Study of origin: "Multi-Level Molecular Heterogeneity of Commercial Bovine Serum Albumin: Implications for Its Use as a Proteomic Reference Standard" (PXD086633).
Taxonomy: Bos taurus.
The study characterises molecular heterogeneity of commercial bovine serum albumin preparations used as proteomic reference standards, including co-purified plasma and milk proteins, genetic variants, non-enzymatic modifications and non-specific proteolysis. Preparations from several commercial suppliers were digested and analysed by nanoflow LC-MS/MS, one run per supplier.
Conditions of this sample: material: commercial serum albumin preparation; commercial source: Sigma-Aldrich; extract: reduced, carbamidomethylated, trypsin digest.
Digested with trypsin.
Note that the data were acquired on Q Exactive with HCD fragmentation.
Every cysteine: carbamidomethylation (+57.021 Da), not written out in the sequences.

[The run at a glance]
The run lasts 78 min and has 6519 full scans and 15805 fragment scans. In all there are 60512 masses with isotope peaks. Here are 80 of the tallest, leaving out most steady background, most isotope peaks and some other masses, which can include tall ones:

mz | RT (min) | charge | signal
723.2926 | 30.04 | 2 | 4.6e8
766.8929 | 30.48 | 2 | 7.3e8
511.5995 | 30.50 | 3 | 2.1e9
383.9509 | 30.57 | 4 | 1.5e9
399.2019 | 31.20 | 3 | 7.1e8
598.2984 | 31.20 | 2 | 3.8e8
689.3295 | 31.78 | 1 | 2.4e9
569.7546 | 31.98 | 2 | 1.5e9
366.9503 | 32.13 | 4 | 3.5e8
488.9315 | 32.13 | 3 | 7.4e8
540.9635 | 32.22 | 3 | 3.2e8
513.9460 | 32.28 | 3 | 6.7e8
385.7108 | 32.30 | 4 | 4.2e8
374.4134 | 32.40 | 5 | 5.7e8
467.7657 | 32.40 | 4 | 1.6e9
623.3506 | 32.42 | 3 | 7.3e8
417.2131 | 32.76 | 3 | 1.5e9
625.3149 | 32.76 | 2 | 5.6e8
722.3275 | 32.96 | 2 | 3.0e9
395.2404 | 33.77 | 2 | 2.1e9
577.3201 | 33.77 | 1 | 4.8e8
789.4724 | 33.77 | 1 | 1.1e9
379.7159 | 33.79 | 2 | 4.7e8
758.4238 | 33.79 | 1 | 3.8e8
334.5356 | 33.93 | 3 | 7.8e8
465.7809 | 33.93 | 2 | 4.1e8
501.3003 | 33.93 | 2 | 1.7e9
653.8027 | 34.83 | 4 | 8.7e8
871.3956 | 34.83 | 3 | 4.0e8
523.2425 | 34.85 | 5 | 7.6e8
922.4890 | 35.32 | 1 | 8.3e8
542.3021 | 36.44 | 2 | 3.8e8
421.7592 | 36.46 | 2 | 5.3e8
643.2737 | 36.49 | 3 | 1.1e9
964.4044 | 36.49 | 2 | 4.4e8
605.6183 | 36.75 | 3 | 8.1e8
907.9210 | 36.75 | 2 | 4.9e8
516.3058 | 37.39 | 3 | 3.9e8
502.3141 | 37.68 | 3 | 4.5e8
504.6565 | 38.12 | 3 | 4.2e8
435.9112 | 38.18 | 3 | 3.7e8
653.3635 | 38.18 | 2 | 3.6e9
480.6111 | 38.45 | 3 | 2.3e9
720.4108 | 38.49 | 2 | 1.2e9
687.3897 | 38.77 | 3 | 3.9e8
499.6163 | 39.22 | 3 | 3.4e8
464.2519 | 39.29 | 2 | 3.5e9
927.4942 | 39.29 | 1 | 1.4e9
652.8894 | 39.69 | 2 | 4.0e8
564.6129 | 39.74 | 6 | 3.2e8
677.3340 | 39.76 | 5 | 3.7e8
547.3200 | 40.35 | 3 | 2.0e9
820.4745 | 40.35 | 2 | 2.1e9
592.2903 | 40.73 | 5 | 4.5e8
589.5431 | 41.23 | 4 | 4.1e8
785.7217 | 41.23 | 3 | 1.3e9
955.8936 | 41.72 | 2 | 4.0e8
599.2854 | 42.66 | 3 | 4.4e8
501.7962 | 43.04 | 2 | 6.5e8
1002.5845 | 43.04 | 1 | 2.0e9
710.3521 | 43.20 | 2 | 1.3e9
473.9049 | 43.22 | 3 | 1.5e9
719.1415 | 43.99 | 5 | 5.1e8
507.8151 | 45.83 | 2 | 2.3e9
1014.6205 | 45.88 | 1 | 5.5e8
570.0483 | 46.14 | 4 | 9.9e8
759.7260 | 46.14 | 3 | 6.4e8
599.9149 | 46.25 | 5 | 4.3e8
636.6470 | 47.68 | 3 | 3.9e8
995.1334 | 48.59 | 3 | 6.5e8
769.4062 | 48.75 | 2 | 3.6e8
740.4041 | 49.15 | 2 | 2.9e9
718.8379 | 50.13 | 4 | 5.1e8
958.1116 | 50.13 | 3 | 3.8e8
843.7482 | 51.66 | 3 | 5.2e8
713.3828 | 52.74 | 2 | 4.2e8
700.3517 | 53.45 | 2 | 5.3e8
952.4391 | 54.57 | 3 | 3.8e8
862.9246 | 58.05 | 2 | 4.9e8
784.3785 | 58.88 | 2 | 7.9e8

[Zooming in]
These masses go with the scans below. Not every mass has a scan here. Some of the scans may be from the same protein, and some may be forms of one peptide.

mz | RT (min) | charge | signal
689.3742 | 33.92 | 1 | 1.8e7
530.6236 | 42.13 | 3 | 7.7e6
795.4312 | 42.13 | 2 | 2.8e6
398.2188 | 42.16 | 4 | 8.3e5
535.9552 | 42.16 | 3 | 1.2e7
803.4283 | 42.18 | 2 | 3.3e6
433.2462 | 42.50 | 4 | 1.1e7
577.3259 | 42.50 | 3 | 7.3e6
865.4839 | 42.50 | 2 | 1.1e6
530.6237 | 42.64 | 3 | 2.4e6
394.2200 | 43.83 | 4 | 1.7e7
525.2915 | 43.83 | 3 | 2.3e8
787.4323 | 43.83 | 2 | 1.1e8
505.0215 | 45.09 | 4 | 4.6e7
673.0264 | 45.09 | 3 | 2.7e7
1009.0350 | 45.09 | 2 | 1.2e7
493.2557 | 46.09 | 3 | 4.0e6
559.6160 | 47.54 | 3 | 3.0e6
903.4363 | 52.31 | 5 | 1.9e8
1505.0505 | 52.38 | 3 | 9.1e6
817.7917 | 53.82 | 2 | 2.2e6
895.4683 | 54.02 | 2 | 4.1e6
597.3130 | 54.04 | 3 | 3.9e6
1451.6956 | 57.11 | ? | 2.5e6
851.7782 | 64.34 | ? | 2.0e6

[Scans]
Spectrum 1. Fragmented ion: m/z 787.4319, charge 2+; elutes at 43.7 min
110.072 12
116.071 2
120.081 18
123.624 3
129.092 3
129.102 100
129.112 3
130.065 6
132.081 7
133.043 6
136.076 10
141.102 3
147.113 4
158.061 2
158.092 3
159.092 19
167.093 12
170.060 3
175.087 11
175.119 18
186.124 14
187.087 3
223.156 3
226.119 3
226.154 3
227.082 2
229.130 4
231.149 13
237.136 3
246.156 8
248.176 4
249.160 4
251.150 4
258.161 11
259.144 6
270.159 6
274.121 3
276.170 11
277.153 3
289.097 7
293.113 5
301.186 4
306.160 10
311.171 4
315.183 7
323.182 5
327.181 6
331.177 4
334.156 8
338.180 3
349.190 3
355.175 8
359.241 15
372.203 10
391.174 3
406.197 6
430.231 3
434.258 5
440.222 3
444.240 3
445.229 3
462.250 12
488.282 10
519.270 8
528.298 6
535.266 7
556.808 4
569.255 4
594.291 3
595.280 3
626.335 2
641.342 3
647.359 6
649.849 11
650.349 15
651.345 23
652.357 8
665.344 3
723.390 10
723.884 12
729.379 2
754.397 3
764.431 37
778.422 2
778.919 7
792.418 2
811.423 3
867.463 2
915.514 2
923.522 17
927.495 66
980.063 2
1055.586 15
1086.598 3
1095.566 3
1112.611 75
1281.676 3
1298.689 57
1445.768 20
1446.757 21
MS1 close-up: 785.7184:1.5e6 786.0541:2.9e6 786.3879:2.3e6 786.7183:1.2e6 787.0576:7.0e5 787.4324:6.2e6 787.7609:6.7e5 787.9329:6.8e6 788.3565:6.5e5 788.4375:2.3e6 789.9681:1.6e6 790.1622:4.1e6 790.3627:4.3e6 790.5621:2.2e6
Identified fragments: {"y1": 175.119, "y2": 246.156, "y3": 359.241, "y4": 488.282, "y5": 651.345, "y6": 764.431, "y7": 927.495, "y8": 1055.586, "y8^2": 528.298, "y9": 1112.611, "y9^2": 556.808, "y10": 1298.689, "y10^2": 649.849, "y11": 1445.768, "b2": 276.170, "b3": 462.250, "b4": 519.270, "b7": 923.522, "y1-NH3": 158.092, "y2-NH3": 229.130, "b2-H2O": 258.161, "b2-NH3": 259.144, "b3-H2O": 444.240, "b6-H2O": 792.418, "a2": 248.176, "a3": 434.258, "p-H2O^2": 778.422, "p-NH3^2": 778.919, "int GK": 186.124, "int YL-CO": 249.160, "int YL": 277.153, "int YE": 293.113, "int FW-CO": 306.160, "int FW": 334.156, "int GKY": 349.190, "int WGK": 372.203, "int FWG": 391.174, "int LYE": 406.197, "int WGKY": 535.266, "Imm-F": 120.081, "Imm-R": 129.112, "Imm-Y": 136.076, "Imm-W": 159.092, "y10^2 iso1": 650.349}
Possible sequences:
* KFWGKYLYEIAR (very high, 99%)

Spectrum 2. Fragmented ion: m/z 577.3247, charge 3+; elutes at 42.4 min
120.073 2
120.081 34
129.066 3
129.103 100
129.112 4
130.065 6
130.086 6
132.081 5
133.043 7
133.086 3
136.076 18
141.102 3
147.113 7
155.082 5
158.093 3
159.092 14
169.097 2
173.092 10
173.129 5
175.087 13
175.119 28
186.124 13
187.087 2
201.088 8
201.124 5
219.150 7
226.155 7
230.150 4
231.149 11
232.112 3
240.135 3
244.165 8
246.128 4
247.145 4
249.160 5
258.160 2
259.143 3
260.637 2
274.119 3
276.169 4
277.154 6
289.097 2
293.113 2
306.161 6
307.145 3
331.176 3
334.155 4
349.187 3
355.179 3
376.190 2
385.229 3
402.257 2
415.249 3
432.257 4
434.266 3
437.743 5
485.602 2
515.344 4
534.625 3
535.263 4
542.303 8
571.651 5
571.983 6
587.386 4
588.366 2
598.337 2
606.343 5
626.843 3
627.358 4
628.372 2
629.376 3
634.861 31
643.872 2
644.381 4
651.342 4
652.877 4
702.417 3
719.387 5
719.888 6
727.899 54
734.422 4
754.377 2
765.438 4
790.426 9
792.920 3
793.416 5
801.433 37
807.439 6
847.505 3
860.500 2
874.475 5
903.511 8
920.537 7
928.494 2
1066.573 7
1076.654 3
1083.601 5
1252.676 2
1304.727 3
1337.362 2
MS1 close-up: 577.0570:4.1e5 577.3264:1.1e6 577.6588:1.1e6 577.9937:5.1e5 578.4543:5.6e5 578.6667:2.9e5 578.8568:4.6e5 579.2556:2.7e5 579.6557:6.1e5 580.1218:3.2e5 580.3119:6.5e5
Relative to scan 1, the neutral mass is about 156.10 Da heavier. Shared peaks include that scan's b2 and y1. Moved by the same mass: scan 1's y2 to 402.257 (y3 here), y3 to 515.344 (y4 here), y4 to 644.381 (y5 here), y5 to 807.439 (y6 here), y6 to 920.537 (y7 here).
Identified fragments: {"y1": 175.119, "y3": 402.257, "y4": 515.344, "y5": 644.381, "y6": 807.439, "y7": 920.537, "y8": 1083.601, "y8^2": 542.303, "y9^2": 606.343, "y10^2": 634.861, "y11^2": 727.899, "y11^3": 485.602, "y12^2": 801.433, "y12^3": 534.625, "b2": 276.169, "y1-NH3": 158.093, "y3-NH3": 385.229, "y5-NH3": 627.358, "y6-NH3": 790.426, "y7-NH3": 903.511, "y8-NH3": 1066.573, "y11-NH3^2": 719.387, "y12-NH3^2": 792.920, "b2-H2O": 258.160, "b2-NH3": 259.143, "b6-NH3": 793.416, "p-NH3^3": 571.651, "int GK": 186.124, "int YL-CO": 249.160, "int YL": 277.154, "int YE": 293.113, "int FW-CO": 306.161, "int FW": 334.155, "int GKY": 349.187, "int WGKY": 535.263, "Imm-F": 120.081, "Imm-R": 129.112, "Imm-Y": 136.076, "Imm-W": 159.092, "p-NH3^3 iso1": 571.983, "y11-NH3^2 iso1": 719.888}
Possible sequences:
* KFWGKYLYEIARR (very high, 99%)

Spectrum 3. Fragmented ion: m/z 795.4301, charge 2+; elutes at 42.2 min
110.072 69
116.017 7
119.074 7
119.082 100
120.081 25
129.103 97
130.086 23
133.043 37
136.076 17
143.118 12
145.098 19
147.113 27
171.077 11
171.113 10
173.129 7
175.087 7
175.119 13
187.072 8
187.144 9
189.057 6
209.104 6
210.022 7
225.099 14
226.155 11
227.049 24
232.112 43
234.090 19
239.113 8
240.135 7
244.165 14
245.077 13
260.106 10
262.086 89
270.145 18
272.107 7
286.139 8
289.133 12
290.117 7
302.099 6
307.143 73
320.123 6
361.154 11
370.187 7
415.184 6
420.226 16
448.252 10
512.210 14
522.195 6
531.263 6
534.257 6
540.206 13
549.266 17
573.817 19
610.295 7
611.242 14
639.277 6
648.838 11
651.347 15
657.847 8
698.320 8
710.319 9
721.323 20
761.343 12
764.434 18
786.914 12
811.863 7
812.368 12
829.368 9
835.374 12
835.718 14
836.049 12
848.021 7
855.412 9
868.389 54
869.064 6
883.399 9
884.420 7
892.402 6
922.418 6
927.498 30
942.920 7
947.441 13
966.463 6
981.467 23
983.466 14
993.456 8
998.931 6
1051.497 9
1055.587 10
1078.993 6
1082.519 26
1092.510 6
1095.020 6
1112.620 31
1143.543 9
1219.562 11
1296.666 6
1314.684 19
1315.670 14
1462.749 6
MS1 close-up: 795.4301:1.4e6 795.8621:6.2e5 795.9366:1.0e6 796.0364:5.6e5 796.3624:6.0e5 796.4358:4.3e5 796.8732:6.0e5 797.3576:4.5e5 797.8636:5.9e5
Identified fragments: {"y1": 175.119, "y5": 651.347, "y6": 764.434, "y7": 927.498, "y8": 1055.587, "y9": 1112.620, "y10": 1314.684, "y10^2": 657.847, "y10-H2O": 1296.666, "y10-H2O^2": 648.838, "p-NH3^2": 786.914, "Imm-F": 120.081, "Imm-Y": 136.076}
Possible sequences:
* KFW(ox)GKYLYEIAR (low, 40%)

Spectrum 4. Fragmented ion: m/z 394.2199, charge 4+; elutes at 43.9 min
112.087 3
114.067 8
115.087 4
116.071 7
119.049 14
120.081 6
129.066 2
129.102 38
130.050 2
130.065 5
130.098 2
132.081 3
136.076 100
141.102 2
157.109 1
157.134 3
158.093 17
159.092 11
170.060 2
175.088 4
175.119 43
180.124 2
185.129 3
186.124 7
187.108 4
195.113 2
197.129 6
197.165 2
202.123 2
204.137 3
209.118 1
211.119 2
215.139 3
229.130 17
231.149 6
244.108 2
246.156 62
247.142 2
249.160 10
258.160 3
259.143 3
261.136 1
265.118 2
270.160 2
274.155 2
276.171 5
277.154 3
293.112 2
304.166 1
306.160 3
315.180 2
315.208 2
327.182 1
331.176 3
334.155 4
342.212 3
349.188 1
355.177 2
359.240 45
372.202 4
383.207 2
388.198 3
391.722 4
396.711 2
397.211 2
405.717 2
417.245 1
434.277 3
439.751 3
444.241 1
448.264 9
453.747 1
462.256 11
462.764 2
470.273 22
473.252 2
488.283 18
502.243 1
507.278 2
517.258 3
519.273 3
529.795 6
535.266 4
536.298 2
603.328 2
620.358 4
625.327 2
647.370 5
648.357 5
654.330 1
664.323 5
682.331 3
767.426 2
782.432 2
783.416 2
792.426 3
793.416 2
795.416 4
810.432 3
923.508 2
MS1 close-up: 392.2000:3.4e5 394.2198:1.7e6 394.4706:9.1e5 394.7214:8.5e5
The same neutral mass as scan 1, in a different charge state and at about the same time. The peaks in common include that scan's b2, b3, b4, b7, y1, y2, y3 and y4.
Identified fragments: {"y1": 175.119, "y2": 246.156, "y3": 359.240, "y3^2": 180.124, "y4": 488.283, "b2": 276.171, "b3": 462.256, "b4": 519.273, "b5": 647.370, "b6": 810.432, "b6^2": 405.717, "b7": 923.508, "y1-H2O": 157.109, "y1-NH3": 158.093, "y2-NH3": 229.130, "y3-NH3": 342.212, "y4-H2O": 470.273, "b2-H2O": 258.160, "b2-NH3": 259.143, "b3-H2O": 444.241, "b4-NH3": 502.243, "b5-H2O^2": 315.180, "b6-H2O": 792.426, "b6-H2O^2": 396.711, "b6-NH3^2": 397.211, "b7-NH3^2": 453.747, "a6": 782.432, "int IA-CO": 157.134, "int IA": 185.129, "int GK": 186.124, "int WG": 244.108, "int YL-CO": 249.160, "int YE-CO": 265.118, "int YL": 277.154, "int YE": 293.112, "int FW-CO": 306.160, "int FW": 334.155, "int GKY": 349.188, "int WGK": 372.202, "int WGKY": 535.266, "Imm-R-NH3": 112.087, "Imm-F": 120.081, "Imm-Y": 136.076, "Imm-W": 159.092}
Possible sequences:
* KFWGKYLYEIAR (very high, 99%)

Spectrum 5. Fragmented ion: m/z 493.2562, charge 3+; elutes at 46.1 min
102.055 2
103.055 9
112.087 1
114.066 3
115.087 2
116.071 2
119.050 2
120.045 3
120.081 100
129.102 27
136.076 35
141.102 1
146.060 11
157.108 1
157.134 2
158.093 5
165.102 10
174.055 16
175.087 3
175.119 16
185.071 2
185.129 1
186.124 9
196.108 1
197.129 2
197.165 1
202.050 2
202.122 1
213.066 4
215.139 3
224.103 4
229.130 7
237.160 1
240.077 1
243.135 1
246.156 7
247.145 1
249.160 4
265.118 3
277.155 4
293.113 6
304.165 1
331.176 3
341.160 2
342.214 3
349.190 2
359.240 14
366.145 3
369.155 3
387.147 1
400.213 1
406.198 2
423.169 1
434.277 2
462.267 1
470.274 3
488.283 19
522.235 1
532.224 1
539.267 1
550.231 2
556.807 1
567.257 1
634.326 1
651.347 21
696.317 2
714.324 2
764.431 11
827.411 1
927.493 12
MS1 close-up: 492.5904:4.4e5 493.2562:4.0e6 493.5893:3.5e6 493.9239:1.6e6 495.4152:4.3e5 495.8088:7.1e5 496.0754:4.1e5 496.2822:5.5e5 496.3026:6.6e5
Compared with scan 1, the neutral mass is about 96.10 Da lighter. Recurring here: scan 1's y1, y2, y3, y4, y5, y6, y7 and y9^2. Moved by the same mass: that scan's b3 to 366.145 (b2 here), b4 to 423.169 (b3 here), b7 to 827.411 (b6 here).
Identified fragments: {"y1": 175.119, "y2": 246.156, "y3": 359.240, "y4": 488.283, "y5": 651.347, "y6": 764.431, "y7": 927.493, "y9^2": 556.807, "b2": 366.145, "b3": 423.169, "b5": 714.324, "b6": 827.411, "y1-H2O": 157.108, "y1-NH3": 158.093, "y2-NH3": 229.130, "y3-NH3": 342.214, "y4-H2O": 470.274, "y5-NH3": 634.326, "b5-H2O": 696.317, "int IA-CO": 157.134, "int IA": 185.129, "int GK": 186.124, "int EI-CO": 215.139, "int EI": 243.135, "int YL-CO": 249.160, "int YE-CO": 265.118, "int YL": 277.155, "int YE": 293.113, "int GKY": 349.190, "int LYE": 406.198, "int W(diox)GKY": 567.257, "Imm-E": 102.055, "Imm-R-NH3": 112.087, "Imm-F": 120.081, "Imm-Y": 136.076}
Possible sequences:
* FW(diox)GKYLYEIAR (high, 90%)

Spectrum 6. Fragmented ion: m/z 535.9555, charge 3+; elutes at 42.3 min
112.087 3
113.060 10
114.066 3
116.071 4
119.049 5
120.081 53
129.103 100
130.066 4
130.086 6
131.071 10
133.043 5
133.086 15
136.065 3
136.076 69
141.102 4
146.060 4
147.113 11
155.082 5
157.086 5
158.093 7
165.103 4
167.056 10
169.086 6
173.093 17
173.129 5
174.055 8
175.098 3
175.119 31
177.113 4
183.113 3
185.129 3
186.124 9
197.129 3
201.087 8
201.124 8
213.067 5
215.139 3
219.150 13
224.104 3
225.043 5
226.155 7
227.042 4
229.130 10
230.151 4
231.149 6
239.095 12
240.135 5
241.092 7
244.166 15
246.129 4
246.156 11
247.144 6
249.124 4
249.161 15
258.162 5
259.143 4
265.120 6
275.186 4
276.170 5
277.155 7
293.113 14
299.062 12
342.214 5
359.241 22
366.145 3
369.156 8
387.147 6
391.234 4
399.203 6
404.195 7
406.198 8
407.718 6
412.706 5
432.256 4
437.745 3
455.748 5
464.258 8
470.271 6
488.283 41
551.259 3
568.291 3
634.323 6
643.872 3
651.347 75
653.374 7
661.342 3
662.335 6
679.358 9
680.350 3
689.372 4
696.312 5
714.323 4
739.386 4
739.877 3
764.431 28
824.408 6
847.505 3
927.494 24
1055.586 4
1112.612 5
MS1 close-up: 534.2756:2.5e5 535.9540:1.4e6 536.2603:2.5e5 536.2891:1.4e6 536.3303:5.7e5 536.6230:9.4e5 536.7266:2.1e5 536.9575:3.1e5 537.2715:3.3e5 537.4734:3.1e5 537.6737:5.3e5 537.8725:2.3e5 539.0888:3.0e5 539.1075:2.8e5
Against scan 4, the neutral mass is about 31.99 Da heavier. Recurring here: scan 4's b2, y1, y2, y3 and y4. Shifted by that mass: that scan's b4 to 551.259, b5 to 679.358.
Identified fragments: {"y1": 175.119, "y2": 246.156, "y3": 359.241, "y4": 488.283, "y5": 651.347, "y6": 764.431, "y7": 927.494, "y8": 1055.586, "y9": 1112.612, "b2": 276.170, "b4": 551.259, "b5": 679.358, "y1-NH3": 158.093, "y2-NH3": 229.130, "y3-NH3": 342.214, "y4-H2O": 470.271, "y5-NH3": 634.323, "b2-H2O": 258.162, "b2-NH3": 259.143, "b5-H2O": 661.342, "b5-NH3": 662.335, "b6-H2O": 824.408, "b6-H2O^2": 412.706, "int IA": 185.129, "int GK": 186.124, "int YL-CO": 249.161, "int YE-CO": 265.120, "int YL": 277.155, "int YE": 293.113, "int FW(diox)": 366.145, "int W(diox)GK": 404.195, "int LYE": 406.198, "Imm-R-NH3": 112.087, "Imm-F": 120.081, "Imm-Y": 136.076}
Possible sequences:
* KFW(diox)GKYLYEIAR (high, 90%)

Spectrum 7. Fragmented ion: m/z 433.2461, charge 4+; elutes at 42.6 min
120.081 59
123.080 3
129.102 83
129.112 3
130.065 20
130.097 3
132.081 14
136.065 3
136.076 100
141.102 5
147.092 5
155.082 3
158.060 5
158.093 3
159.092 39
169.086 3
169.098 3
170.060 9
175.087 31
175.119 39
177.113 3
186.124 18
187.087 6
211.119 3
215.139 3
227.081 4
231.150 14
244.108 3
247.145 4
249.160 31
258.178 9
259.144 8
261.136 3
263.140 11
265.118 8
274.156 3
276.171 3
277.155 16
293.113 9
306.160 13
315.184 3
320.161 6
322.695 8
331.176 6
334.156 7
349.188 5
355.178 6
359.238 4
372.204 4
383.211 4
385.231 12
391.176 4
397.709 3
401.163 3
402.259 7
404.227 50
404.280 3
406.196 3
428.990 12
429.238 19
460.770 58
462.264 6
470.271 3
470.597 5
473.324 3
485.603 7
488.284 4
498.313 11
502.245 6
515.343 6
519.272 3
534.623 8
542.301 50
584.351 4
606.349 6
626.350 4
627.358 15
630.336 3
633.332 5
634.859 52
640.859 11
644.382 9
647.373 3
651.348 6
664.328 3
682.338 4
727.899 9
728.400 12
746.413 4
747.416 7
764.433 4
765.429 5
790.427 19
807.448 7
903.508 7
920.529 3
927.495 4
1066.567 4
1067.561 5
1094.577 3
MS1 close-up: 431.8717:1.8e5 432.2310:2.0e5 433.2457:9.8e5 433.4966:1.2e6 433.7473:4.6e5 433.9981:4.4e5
The same neutral mass as scan 2, at another charge and at about the same time. Shared peaks include scan 2's y6, y7, y8^2, y9^2, y10^2, y11^2, y11^3 and y12^3.
Identified fragments: {"y1": 175.119, "y3": 402.259, "y4": 515.343, "y4^2": 258.178, "y5": 644.382, "y5^2": 322.695, "y6": 807.448, "y6^2": 404.227, "y7": 920.529, "y7^2": 460.770, "y8^2": 542.301, "y9^2": 606.349, "y10^2": 634.859, "y11^2": 727.899, "y11^3": 485.603, "y12^3": 534.623, "b2": 276.171, "b4": 519.272, "b5": 647.373, "b7^2": 462.264, "y1-NH3": 158.093, "y3-NH3": 385.231, "y4-NH3": 498.313, "y5-NH3": 627.358, "y6-NH3": 790.427, "y7-NH3": 903.508, "y8-NH3": 1066.567, "y10-NH3^2": 626.350, "b2-NH3": 259.144, "b4-NH3": 502.245, "b5-NH3": 630.336, "b5-H2O^2": 315.184, "p-NH3^4": 428.990, "int GK": 186.124, "int WG": 244.108, "int YL-CO": 249.160, "int YE-CO": 265.118, "int YL": 277.155, "int YE": 293.113, "int FW-CO": 306.160, "int FW": 334.156, "int GKY": 349.188, "int WGK": 372.204, "int FWG": 391.176, "int LYE": 406.196, "int EIAR": 470.271, "Imm-F": 120.081, "Imm-R": 129.112, "Imm-Y": 136.076, "Imm-W": 159.092, "p-NH3^4 iso1": 429.238, "y11^2 iso1": 728.400, "y8-NH3 iso1": 1067.561}
Possible sequences:
* KFWGKYLYEIARR (very high, 99%)

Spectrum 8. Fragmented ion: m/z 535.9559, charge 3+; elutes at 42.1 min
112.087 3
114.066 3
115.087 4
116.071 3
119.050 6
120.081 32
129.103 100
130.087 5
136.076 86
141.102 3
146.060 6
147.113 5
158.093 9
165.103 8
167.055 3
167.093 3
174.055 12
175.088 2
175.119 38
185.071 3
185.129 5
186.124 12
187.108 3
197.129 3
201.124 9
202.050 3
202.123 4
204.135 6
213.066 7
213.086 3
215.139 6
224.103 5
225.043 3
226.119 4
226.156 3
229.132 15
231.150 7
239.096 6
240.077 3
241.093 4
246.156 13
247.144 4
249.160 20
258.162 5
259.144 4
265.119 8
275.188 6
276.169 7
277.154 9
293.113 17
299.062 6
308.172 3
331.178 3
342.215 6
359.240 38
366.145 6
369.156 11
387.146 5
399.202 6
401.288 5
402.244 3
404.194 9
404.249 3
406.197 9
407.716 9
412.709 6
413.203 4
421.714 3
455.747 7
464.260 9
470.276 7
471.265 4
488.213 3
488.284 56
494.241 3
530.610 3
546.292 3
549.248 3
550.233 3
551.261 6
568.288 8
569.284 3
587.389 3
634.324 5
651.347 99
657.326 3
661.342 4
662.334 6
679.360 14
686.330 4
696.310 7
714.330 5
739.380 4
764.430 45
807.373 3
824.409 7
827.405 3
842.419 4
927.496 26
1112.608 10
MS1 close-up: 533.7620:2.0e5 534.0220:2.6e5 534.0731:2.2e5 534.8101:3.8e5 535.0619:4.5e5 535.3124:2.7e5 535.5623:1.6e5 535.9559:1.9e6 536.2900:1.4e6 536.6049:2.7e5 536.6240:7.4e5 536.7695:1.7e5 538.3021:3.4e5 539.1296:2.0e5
The same precursor as scan 6 and at about the same time. Shared peaks include scan 6's y1, y2, y3, y4, y5, y6, y7 and y9.
Identified fragments: {"y1": 175.119, "y2": 246.156, "y3": 359.240, "y4": 488.284, "y5": 651.347, "y6": 764.430, "y7": 927.496, "y9": 1112.608, "y11^2": 739.380, "b2": 276.169, "b3": 494.241, "b4": 551.261, "b5": 679.360, "b6": 842.419, "b6^2": 421.714, "y1-NH3": 158.093, "y2-NH3": 229.132, "y3-NH3": 342.215, "y4-H2O": 470.276, "y5-NH3": 634.324, "y10-NH3^2": 657.326, "b2-H2O": 258.162, "b2-NH3": 259.144, "b5-H2O": 661.342, "b5-NH3": 662.334, "b5-H2O^2": 331.178, "b6-H2O": 824.409, "b6-H2O^2": 412.709, "b6-NH3^2": 413.203, "int IA": 185.129, "int GK": 186.124, "int YL-CO": 249.160, "int YE-CO": 265.119, "int YL": 277.154, "int YE": 293.113, "int FW(diox)": 366.145, "int W(diox)GK": 404.194, "int LYE": 406.197, "Imm-R-NH3": 112.087, "Imm-F": 120.081, "Imm-Y": 136.076}
Possible sequences:
* KFW(diox)GKYLYEIAR (high, 90%)

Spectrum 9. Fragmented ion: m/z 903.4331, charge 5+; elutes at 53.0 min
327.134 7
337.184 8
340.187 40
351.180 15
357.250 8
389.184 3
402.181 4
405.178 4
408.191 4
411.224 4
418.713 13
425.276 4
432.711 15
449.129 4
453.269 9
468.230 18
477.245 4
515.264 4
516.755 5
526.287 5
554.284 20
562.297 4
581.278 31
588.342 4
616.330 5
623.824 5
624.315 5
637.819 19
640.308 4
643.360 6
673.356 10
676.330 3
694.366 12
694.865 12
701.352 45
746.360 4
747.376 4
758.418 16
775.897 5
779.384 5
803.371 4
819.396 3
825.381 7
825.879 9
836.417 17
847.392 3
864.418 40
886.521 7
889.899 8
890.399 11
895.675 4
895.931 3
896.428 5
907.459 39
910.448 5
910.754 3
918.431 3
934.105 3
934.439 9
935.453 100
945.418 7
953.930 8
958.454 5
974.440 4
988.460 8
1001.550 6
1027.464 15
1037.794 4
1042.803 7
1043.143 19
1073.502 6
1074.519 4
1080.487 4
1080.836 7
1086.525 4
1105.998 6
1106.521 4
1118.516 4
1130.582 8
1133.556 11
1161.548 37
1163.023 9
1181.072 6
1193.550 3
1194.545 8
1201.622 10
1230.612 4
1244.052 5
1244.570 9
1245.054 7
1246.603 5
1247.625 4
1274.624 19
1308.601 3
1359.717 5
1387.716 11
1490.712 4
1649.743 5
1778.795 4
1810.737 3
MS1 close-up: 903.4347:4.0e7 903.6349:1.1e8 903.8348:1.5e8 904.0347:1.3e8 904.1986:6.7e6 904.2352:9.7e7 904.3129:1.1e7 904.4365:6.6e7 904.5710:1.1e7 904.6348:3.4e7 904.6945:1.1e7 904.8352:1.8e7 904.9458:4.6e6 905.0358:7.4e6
Identified fragments: {"y3": 357.250, "y7": 758.418, "y8": 886.521, "y9": 1001.550, "y10": 1130.582, "y11": 1201.622, "y14": 1649.743, "y14^2": 825.381, "y15": 1778.795, "y15^2": 889.899, "y16^2": 953.930, "y17^2": 1027.464, "y21^2": 1244.052, "y24^3": 934.105, "y25^3": 988.460, "y26^3": 1042.803, "y27^3": 1080.487, "y30^3": 1193.550, "b4": 554.284, "b5": 701.352, "b5^2": 351.180, "b6": 864.418, "b6^2": 432.711, "b7": 935.453, "b7^2": 468.230, "b8^2": 516.755, "b9": 1161.548, "b9^2": 581.278, "b10": 1274.624, "b10^2": 637.819, "b11": 1387.716, "b11^2": 694.366, "b12^2": 775.897, "b19^2": 1181.072, "b20^2": 1230.612, "y16-NH3^2": 945.418, "b6-NH3": 847.392, "b7-NH3": 918.431, "b17-H2O^2": 1086.525, "a4": 526.287, "a5": 673.356, "a6": 836.417, "a7": 907.459, "a9": 1133.556, "a11": 1359.717, "int YY": 327.134, "int PEL": 340.187, "int GACL": 402.181, "int FQE": 405.178, "int PYF": 408.191, "int APEL": 411.224, "int CCQ": 449.129, "int PELL": 453.269, "int YANK": 477.245, "int PELLY": 616.330, "b11^2 iso1": 694.865, "y14^2 iso1": 825.879, "y15^2 iso1": 890.399, "y24^3 iso1": 934.439, "y26^3 iso1": 1043.143}
Possible sequences:
* RHPYFYAPELLYYANKYNGVFQECCQAEDKGACLLPK (very high, 99%)

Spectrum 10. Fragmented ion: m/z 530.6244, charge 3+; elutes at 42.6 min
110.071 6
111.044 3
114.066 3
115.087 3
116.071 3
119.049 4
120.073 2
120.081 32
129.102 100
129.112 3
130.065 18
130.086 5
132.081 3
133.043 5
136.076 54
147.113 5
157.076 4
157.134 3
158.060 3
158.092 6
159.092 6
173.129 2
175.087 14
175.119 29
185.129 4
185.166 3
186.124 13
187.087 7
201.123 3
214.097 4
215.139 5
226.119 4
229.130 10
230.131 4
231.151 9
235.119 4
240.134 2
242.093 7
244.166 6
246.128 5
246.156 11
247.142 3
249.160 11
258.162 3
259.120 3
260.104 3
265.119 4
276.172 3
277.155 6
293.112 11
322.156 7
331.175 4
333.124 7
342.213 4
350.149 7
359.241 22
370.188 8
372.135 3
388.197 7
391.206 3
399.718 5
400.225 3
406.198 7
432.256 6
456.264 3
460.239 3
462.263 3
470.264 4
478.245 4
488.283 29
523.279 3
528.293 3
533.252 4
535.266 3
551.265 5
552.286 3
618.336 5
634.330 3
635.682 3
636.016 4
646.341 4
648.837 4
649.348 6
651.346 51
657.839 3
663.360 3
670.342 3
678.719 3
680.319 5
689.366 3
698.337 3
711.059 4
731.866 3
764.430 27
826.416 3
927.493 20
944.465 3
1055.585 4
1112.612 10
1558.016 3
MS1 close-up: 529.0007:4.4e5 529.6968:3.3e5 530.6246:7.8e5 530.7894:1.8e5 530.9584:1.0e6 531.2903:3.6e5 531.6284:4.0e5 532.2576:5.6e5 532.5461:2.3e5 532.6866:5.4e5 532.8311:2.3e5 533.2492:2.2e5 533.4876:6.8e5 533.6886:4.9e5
Compared with scan 4, this peptide measures about 16.00 Da heavier. Recurring here: that scan's b2, y1, y2, y3 and y4. Shifted by that mass: that scan's b3 to 478.245, b4 to 535.266, b5 to 663.360, b6 to 826.416.
Identified fragments: {"y1": 175.119, "y2": 246.156, "y3": 359.241, "y4": 488.283, "y5": 651.346, "y6": 764.430, "y7": 927.493, "y8": 1055.585, "y8^2": 528.293, "y9": 1112.612, "y10^2": 657.839, "b2": 276.172, "b3": 478.245, "b4": 535.266, "b5": 663.360, "b6": 826.416, "b7^2": 470.264, "y1-NH3": 158.092, "y2-NH3": 229.130, "y3-NH3": 342.213, "y10-H2O^2": 648.837, "b2-H2O": 258.162, "b3-H2O": 460.239, "b5-NH3": 646.341, "int IA-CO": 157.134, "int IA": 185.129, "int GK": 186.124, "int YL-CO": 249.160, "int W(ox)G": 260.104, "int YE-CO": 265.119, "int YL": 277.155, "int YE": 293.112, "int FW(ox)-CO": 322.156, "int FW(ox)": 350.149, "int W(ox)GK": 388.197, "int LYE": 406.198, "int W(ox)GKY": 551.265, "Imm-F": 120.081, "Imm-R": 129.112, "Imm-Y": 136.076, "Imm-W": 159.092}
Possible sequences:
* KFW(ox)GKYLYEIAR (high, 90%)

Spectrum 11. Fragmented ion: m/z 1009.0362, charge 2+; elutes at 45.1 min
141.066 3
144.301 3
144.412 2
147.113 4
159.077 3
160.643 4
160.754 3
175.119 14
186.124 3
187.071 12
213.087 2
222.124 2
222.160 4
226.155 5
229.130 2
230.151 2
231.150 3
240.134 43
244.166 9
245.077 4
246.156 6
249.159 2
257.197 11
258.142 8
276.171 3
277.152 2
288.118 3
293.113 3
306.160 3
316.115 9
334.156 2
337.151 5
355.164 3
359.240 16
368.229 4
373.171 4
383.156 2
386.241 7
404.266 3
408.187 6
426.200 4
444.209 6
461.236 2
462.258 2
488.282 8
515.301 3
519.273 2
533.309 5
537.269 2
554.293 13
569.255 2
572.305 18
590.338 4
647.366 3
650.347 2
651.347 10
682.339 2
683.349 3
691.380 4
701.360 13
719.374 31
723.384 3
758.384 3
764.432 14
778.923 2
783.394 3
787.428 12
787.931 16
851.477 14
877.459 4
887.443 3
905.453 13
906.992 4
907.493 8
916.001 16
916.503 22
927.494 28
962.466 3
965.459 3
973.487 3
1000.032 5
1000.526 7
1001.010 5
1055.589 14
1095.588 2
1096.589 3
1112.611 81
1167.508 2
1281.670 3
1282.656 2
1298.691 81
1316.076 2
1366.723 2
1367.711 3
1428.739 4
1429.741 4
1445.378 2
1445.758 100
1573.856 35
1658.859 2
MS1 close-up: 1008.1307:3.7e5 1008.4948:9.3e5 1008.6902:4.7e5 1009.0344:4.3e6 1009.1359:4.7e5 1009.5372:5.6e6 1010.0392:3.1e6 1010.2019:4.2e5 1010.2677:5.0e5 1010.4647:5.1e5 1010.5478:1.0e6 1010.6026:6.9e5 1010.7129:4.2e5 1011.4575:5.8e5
Relative to scan 4, the neutral mass is about 443.21 Da heavier. The peaks in common include scan 4's y1, y2, y3 and y4. Moved by the same mass: that scan's b2 to 719.374 (b6 here), b3 to 905.453 (b7 here), b4 to 962.466 (b8 here), b7 to 1366.723 (b11 here).
Identified fragments: {"y1": 175.119, "y2": 246.156, "y3": 359.240, "y4": 488.282, "y5": 651.347, "y6": 764.432, "y7": 927.494, "y8": 1055.589, "y9": 1112.611, "y10": 1298.691, "y11": 1445.758, "y11^2": 723.384, "y12": 1573.856, "y12^2": 787.428, "y13^2": 851.477, "y14^2": 916.001, "b2": 187.071, "b3": 316.115, "b4": 444.209, "b5": 572.305, "b6": 719.374, "b7": 905.453, "b8": 962.466, "b11": 1366.723, "y2-NH3": 229.130, "y9-NH3": 1095.588, "y10-NH3": 1281.670, "y11-NH3": 1428.739, "y12-NH3^2": 778.923, "y14-H2O^2": 906.992, "y14-NH3^2": 907.493, "b4-H2O": 426.200, "b5-H2O": 554.293, "b6-H2O": 701.360, "b7-H2O": 887.443, "b14-H2O^2": 877.459, "a2": 159.077, "a3": 288.118, "a6": 691.380, "p-H2O^2": 1000.032, "p-NH3^2": 1000.526, "int GK": 186.124, "int DE": 245.077, "int YL-CO": 249.159, "int KK": 257.197, "int KF": 276.171, "int YL": 277.152, "int YE": 293.113, "int FW-CO": 306.160, "int FW": 334.156, "int DEK-H2O": 355.164, "int EKK-H2O": 368.229, "int DEK": 373.171, "int EKK": 386.241, "int KKF": 404.266, "int KFWG": 519.273, "int EKKF": 533.309, "y12^2 iso1": 787.931, "y14^2 iso1": 916.503, "y9-NH3 iso1": 1096.589, "y11-NH3 iso1": 1429.741}
Possible sequences:
* ADEKKFWGKYLYEIAR (very high, 99%)

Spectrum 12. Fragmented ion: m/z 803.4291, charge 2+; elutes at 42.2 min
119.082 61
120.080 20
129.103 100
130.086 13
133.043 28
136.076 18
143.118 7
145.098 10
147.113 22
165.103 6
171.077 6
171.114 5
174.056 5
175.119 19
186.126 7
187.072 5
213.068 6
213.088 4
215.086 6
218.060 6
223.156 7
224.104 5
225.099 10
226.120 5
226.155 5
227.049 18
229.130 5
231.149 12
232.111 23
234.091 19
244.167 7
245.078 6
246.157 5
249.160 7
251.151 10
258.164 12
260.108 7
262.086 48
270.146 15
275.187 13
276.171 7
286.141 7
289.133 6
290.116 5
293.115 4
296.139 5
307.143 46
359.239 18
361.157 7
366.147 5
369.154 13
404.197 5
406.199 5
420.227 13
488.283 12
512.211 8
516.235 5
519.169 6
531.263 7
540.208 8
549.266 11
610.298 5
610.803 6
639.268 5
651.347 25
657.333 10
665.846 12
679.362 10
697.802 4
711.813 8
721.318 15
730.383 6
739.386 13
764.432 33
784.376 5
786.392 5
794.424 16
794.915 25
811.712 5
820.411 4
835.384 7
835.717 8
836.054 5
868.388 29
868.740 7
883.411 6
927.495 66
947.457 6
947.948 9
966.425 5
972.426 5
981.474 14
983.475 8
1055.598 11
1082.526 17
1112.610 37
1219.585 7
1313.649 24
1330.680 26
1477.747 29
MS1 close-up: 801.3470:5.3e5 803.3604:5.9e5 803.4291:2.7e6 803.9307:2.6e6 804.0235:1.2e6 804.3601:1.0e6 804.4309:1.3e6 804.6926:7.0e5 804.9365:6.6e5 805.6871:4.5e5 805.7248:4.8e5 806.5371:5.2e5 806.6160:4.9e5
The same neutral mass as scan 6, in a different charge state and at about the same time. Recurring here: scan 6's y2, y3, y4, y5, y6, y7, y8 and y9.
Identified fragments: {"y1": 175.119, "y2": 246.157, "y3": 359.239, "y4": 488.283, "y5": 651.347, "y6": 764.432, "y7": 927.495, "y8": 1055.598, "y9": 1112.610, "y10": 1330.680, "y10^2": 665.846, "y11": 1477.747, "y11^2": 739.386, "b2": 276.171, "b5": 679.362, "y2-NH3": 229.130, "y10-NH3": 1313.649, "y10-NH3^2": 657.333, "b2-H2O": 258.164, "p-H2O^2": 794.424, "p-NH3^2": 794.915, "int W(diox)GK": 404.197, "int LYE": 406.199, "Imm-F": 120.080, "Imm-Y": 136.076}
Possible sequences:
* KFW(diox)GKYLYEIAR (high, 90%)

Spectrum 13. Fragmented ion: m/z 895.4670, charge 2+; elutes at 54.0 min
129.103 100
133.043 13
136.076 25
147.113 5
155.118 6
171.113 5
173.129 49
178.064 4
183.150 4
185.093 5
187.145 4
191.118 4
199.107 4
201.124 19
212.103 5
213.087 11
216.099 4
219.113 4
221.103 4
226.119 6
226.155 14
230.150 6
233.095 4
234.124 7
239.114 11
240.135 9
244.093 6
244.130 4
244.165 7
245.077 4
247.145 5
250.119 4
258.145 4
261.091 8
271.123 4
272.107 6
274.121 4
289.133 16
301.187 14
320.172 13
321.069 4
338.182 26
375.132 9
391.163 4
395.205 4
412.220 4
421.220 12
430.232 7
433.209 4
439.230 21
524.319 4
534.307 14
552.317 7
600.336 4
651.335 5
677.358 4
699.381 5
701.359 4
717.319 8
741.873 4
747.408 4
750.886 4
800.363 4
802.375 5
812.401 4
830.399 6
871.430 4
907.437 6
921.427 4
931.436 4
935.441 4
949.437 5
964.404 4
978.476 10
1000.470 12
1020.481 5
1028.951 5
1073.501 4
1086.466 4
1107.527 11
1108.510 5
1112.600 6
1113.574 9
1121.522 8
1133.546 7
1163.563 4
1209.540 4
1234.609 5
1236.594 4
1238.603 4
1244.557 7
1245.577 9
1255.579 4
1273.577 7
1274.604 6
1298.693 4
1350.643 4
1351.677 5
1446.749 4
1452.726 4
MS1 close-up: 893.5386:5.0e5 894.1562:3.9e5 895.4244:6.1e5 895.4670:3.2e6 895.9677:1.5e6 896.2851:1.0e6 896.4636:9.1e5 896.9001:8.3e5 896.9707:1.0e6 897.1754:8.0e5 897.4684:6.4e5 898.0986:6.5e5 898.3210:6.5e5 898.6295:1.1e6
Identified fragments: {"y6": 677.358, "y11": 1238.603, "y12": 1351.677, "y13": 1452.726, "b2": 201.124, "b3": 338.182, "b4": 439.230, "b5": 552.317, "b6": 699.381, "b8": 871.430, "b9": 1000.470, "b10": 1113.574, "b11": 1273.577, "b13^2": 750.886, "b3-H2O": 320.172, "b4-H2O": 421.220, "b5-H2O": 534.307, "b11-H2O": 1255.579, "b13-H2O^2": 741.873, "a2": 173.129, "a5": 524.319, "int VAS-H2O": 240.135, "int VAS": 258.145, "int LFGD": 433.209, "Imm-C(cam)": 133.043}
Possible sequences:
* SLHTLFGDELCKVASL (very high, 99%)

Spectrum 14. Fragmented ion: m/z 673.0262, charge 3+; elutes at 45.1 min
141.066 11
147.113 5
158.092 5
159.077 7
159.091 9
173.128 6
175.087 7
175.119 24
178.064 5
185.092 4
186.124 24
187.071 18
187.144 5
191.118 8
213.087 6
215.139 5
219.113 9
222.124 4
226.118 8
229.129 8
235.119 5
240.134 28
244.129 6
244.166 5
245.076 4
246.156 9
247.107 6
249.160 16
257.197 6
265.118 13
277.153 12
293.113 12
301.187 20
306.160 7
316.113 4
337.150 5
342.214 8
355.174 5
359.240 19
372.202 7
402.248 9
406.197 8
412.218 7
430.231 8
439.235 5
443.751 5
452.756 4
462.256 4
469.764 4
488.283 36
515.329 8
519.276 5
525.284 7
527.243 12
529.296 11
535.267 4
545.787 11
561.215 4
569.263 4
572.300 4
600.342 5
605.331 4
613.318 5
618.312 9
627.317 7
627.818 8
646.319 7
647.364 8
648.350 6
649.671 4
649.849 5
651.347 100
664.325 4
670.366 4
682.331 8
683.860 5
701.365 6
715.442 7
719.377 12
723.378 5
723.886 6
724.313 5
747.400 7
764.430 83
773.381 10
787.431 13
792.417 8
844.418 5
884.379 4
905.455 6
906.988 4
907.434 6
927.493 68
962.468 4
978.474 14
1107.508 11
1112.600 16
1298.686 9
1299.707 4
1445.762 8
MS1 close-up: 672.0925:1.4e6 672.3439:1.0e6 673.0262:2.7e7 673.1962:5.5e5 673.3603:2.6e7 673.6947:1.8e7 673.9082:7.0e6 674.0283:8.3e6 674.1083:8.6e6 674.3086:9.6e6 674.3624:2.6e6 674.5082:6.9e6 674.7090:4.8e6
Same neutral mass as scan 11, at another charge and at about the same time. Recurring here: scan 11's y5, y6, y7, y9, y10, y11, y11^2 and y12^2.
Identified fragments: {"y1": 175.119, "y2": 246.156, "y3": 359.240, "y4": 488.283, "y5": 651.347, "y6": 764.430, "y7": 927.493, "y9": 1112.600, "y10": 1298.686, "y10^2": 649.849, "y11": 1445.762, "y11^2": 723.378, "y12^2": 787.431, "b2": 187.071, "b3": 316.113, "b5": 572.300, "b6": 719.377, "b7": 905.455, "b8": 962.468, "b9^2": 545.787, "b10^2": 627.317, "b11^2": 683.860, "y1-NH3": 158.092, "y2-NH3": 229.129, "y3-NH3": 342.214, "y6-NH3": 747.400, "y14-H2O^2": 906.988, "b6-H2O": 701.365, "b10-H2O^2": 618.312, "a2": 159.077, "int GK": 186.124, "int DE": 245.076, "int YL-CO": 249.160, "int KK": 257.197, "int YE-CO": 265.118, "int YL": 277.153, "int YE": 293.113, "int WGK": 372.202, "int LYE": 406.197, "int WGKY": 535.267, "int YLYE": 569.263, "Imm-W": 159.091, "b10^2 iso1": 627.818, "y11^2 iso1": 723.886}
Possible sequences:
* ADEKKFWGKYLYEIAR (very high, 99%)

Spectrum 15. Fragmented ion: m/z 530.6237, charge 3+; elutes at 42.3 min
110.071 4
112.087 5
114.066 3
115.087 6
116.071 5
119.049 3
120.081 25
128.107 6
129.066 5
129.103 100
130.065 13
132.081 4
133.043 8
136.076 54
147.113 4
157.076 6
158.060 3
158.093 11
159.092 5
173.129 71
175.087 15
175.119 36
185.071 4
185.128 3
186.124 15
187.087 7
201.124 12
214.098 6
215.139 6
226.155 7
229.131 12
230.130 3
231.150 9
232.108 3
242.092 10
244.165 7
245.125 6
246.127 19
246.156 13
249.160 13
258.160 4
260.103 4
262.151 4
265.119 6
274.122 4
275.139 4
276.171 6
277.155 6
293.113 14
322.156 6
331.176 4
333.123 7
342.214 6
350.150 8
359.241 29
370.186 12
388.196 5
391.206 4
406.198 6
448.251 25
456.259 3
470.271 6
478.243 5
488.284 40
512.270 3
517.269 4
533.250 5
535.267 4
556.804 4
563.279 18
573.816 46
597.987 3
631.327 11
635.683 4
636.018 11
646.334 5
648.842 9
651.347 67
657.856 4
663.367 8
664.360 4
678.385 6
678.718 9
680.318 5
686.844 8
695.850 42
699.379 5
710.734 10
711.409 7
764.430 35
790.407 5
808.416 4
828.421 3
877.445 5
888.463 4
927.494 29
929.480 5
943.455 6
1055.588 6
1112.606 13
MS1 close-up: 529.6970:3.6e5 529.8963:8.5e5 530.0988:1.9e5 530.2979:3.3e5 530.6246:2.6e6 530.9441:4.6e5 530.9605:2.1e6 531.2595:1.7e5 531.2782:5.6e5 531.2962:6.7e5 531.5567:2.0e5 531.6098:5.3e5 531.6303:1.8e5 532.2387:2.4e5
The same precursor as scan 10 and at about the same time. The peaks in common include that scan's y2, y3, y4, y5, y6, y7, y8 and y9.
Identified fragments: {"y1": 175.119, "y2": 246.156, "y3": 359.241, "y4": 488.284, "y5": 651.347, "y6": 764.430, "y7": 927.494, "y8": 1055.588, "y9": 1112.606, "y9^2": 556.804, "b2": 276.171, "b3": 478.243, "b4": 535.267, "b5": 663.367, "y1-NH3": 158.093, "y2-NH3": 229.131, "y3-NH3": 342.214, "y4-H2O": 470.271, "y10-H2O^2": 648.842, "b2-H2O": 258.160, "b5-NH3": 646.334, "b6-H2O": 808.416, "int W(ox)GK": 388.196, "int LYE": 406.198, "Imm-R-NH3": 112.087, "Imm-F": 120.081, "Imm-Y": 136.076, "Imm-W": 159.092}
Possible sequences:
* KFW(ox)GKYLYEIAR (high, 90%)

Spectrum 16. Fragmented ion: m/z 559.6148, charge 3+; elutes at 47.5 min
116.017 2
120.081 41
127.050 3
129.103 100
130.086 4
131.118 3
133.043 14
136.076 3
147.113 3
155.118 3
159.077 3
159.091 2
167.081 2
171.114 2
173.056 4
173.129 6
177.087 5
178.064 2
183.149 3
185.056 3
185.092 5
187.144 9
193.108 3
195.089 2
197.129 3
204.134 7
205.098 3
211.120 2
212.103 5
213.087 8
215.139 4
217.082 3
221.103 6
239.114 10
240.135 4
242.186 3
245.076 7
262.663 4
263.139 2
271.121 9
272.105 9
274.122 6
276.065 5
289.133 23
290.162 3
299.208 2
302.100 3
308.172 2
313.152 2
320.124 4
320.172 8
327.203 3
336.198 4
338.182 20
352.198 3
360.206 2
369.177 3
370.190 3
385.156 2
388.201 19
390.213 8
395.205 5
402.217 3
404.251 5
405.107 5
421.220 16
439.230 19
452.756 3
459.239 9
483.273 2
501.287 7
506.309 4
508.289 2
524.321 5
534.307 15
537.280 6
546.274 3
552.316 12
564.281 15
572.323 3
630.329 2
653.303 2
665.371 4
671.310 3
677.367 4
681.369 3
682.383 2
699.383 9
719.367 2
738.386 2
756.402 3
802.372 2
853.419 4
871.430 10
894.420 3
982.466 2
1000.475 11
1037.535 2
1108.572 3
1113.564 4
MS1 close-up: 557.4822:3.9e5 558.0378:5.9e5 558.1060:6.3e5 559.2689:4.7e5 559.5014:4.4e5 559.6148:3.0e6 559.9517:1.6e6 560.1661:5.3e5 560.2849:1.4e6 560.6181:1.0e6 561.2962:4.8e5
Compared with scan 13, this peptide measures about 113.10 Da lighter. Shared peaks include that scan's b3, b4, b5, b6, b8, b9 and b10.
Identified fragments: {"y2": 177.087, "y4": 404.251, "y5": 564.281, "y6": 677.367, "b3": 338.182, "b4": 439.230, "b5": 552.316, "b6": 699.383, "b7": 756.402, "b8": 871.430, "b9": 1000.475, "b10": 1113.564, "y2-H2O": 159.077, "y5-H2O": 546.274, "b3-H2O": 320.172, "b4-H2O": 421.220, "b5-H2O": 534.307, "b6-H2O": 681.369, "b7-H2O": 738.386, "b8-H2O": 853.419, "b9-H2O": 982.466, "a2": 173.129, "a5": 524.321, "int KVA": 299.208, "int GDE": 302.100, "int FGD": 320.124, "int LHT": 352.198, "int CKV": 388.201, "int LCK": 402.217, "int CKVA": 459.239, "int LCKV": 501.287, "Imm-F": 120.081, "Imm-C(cam)": 133.043}
Possible sequences:
* SLHTLFGDELCKVAS (very high, 99%)

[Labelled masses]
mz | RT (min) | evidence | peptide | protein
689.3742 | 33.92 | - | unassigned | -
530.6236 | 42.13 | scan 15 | KFW(ox)GKYLYEIAR | ALB
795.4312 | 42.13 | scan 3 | KFW(ox)GKYLYEIAR (only a guess) | ALB, if the peptide is right
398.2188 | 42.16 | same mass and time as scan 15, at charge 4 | KFW(ox)GKYLYEIAR | ALB
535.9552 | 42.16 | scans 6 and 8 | KFW(diox)GKYLYEIAR | ALB
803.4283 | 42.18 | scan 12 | KFW(diox)GKYLYEIAR | ALB
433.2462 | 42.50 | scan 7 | KFWGKYLYEIARR | ALB
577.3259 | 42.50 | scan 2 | KFWGKYLYEIARR | ALB
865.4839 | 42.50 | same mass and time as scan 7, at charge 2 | KFWGKYLYEIARR | ALB
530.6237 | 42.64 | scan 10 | KFW(ox)GKYLYEIAR | ALB
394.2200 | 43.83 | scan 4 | KFWGKYLYEIAR | ALB
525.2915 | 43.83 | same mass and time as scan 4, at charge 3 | KFWGKYLYEIAR | ALB
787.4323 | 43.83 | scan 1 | KFWGKYLYEIAR | ALB
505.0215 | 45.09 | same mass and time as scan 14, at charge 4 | ADEKKFWGKYLYEIAR | ALB
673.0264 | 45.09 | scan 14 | ADEKKFWGKYLYEIAR | ALB
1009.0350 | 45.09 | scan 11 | ADEKKFWGKYLYEIAR | ALB
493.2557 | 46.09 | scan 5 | FW(diox)GKYLYEIAR | ALB
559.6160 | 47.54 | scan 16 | SLHTLFGDELCKVAS | ALB
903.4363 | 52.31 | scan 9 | RHPYFYAPELLYYANKYNGVFQECCQAEDKGACLLPK | ALB
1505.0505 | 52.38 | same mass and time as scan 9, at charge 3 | RHPYFYAPELLYYANKYNGVFQECCQAEDKGACLLPK | ALB
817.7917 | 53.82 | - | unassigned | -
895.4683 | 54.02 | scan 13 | SLHTLFGDELCKVASL | ALB
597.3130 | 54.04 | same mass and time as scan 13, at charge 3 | SLHTLFGDELCKVASL | ALB
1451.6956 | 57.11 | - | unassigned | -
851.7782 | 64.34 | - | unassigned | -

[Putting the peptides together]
- Scans 1, 2, 4, 5, 6, 7, 8, 9, 10, 11, 12, 13, 14, 15 and 16: 7 peptides of Albumin (ALB, P02769). These scans cover residues 89-104 and 152-204 of its 607 residues. Scan 3 may belong here too.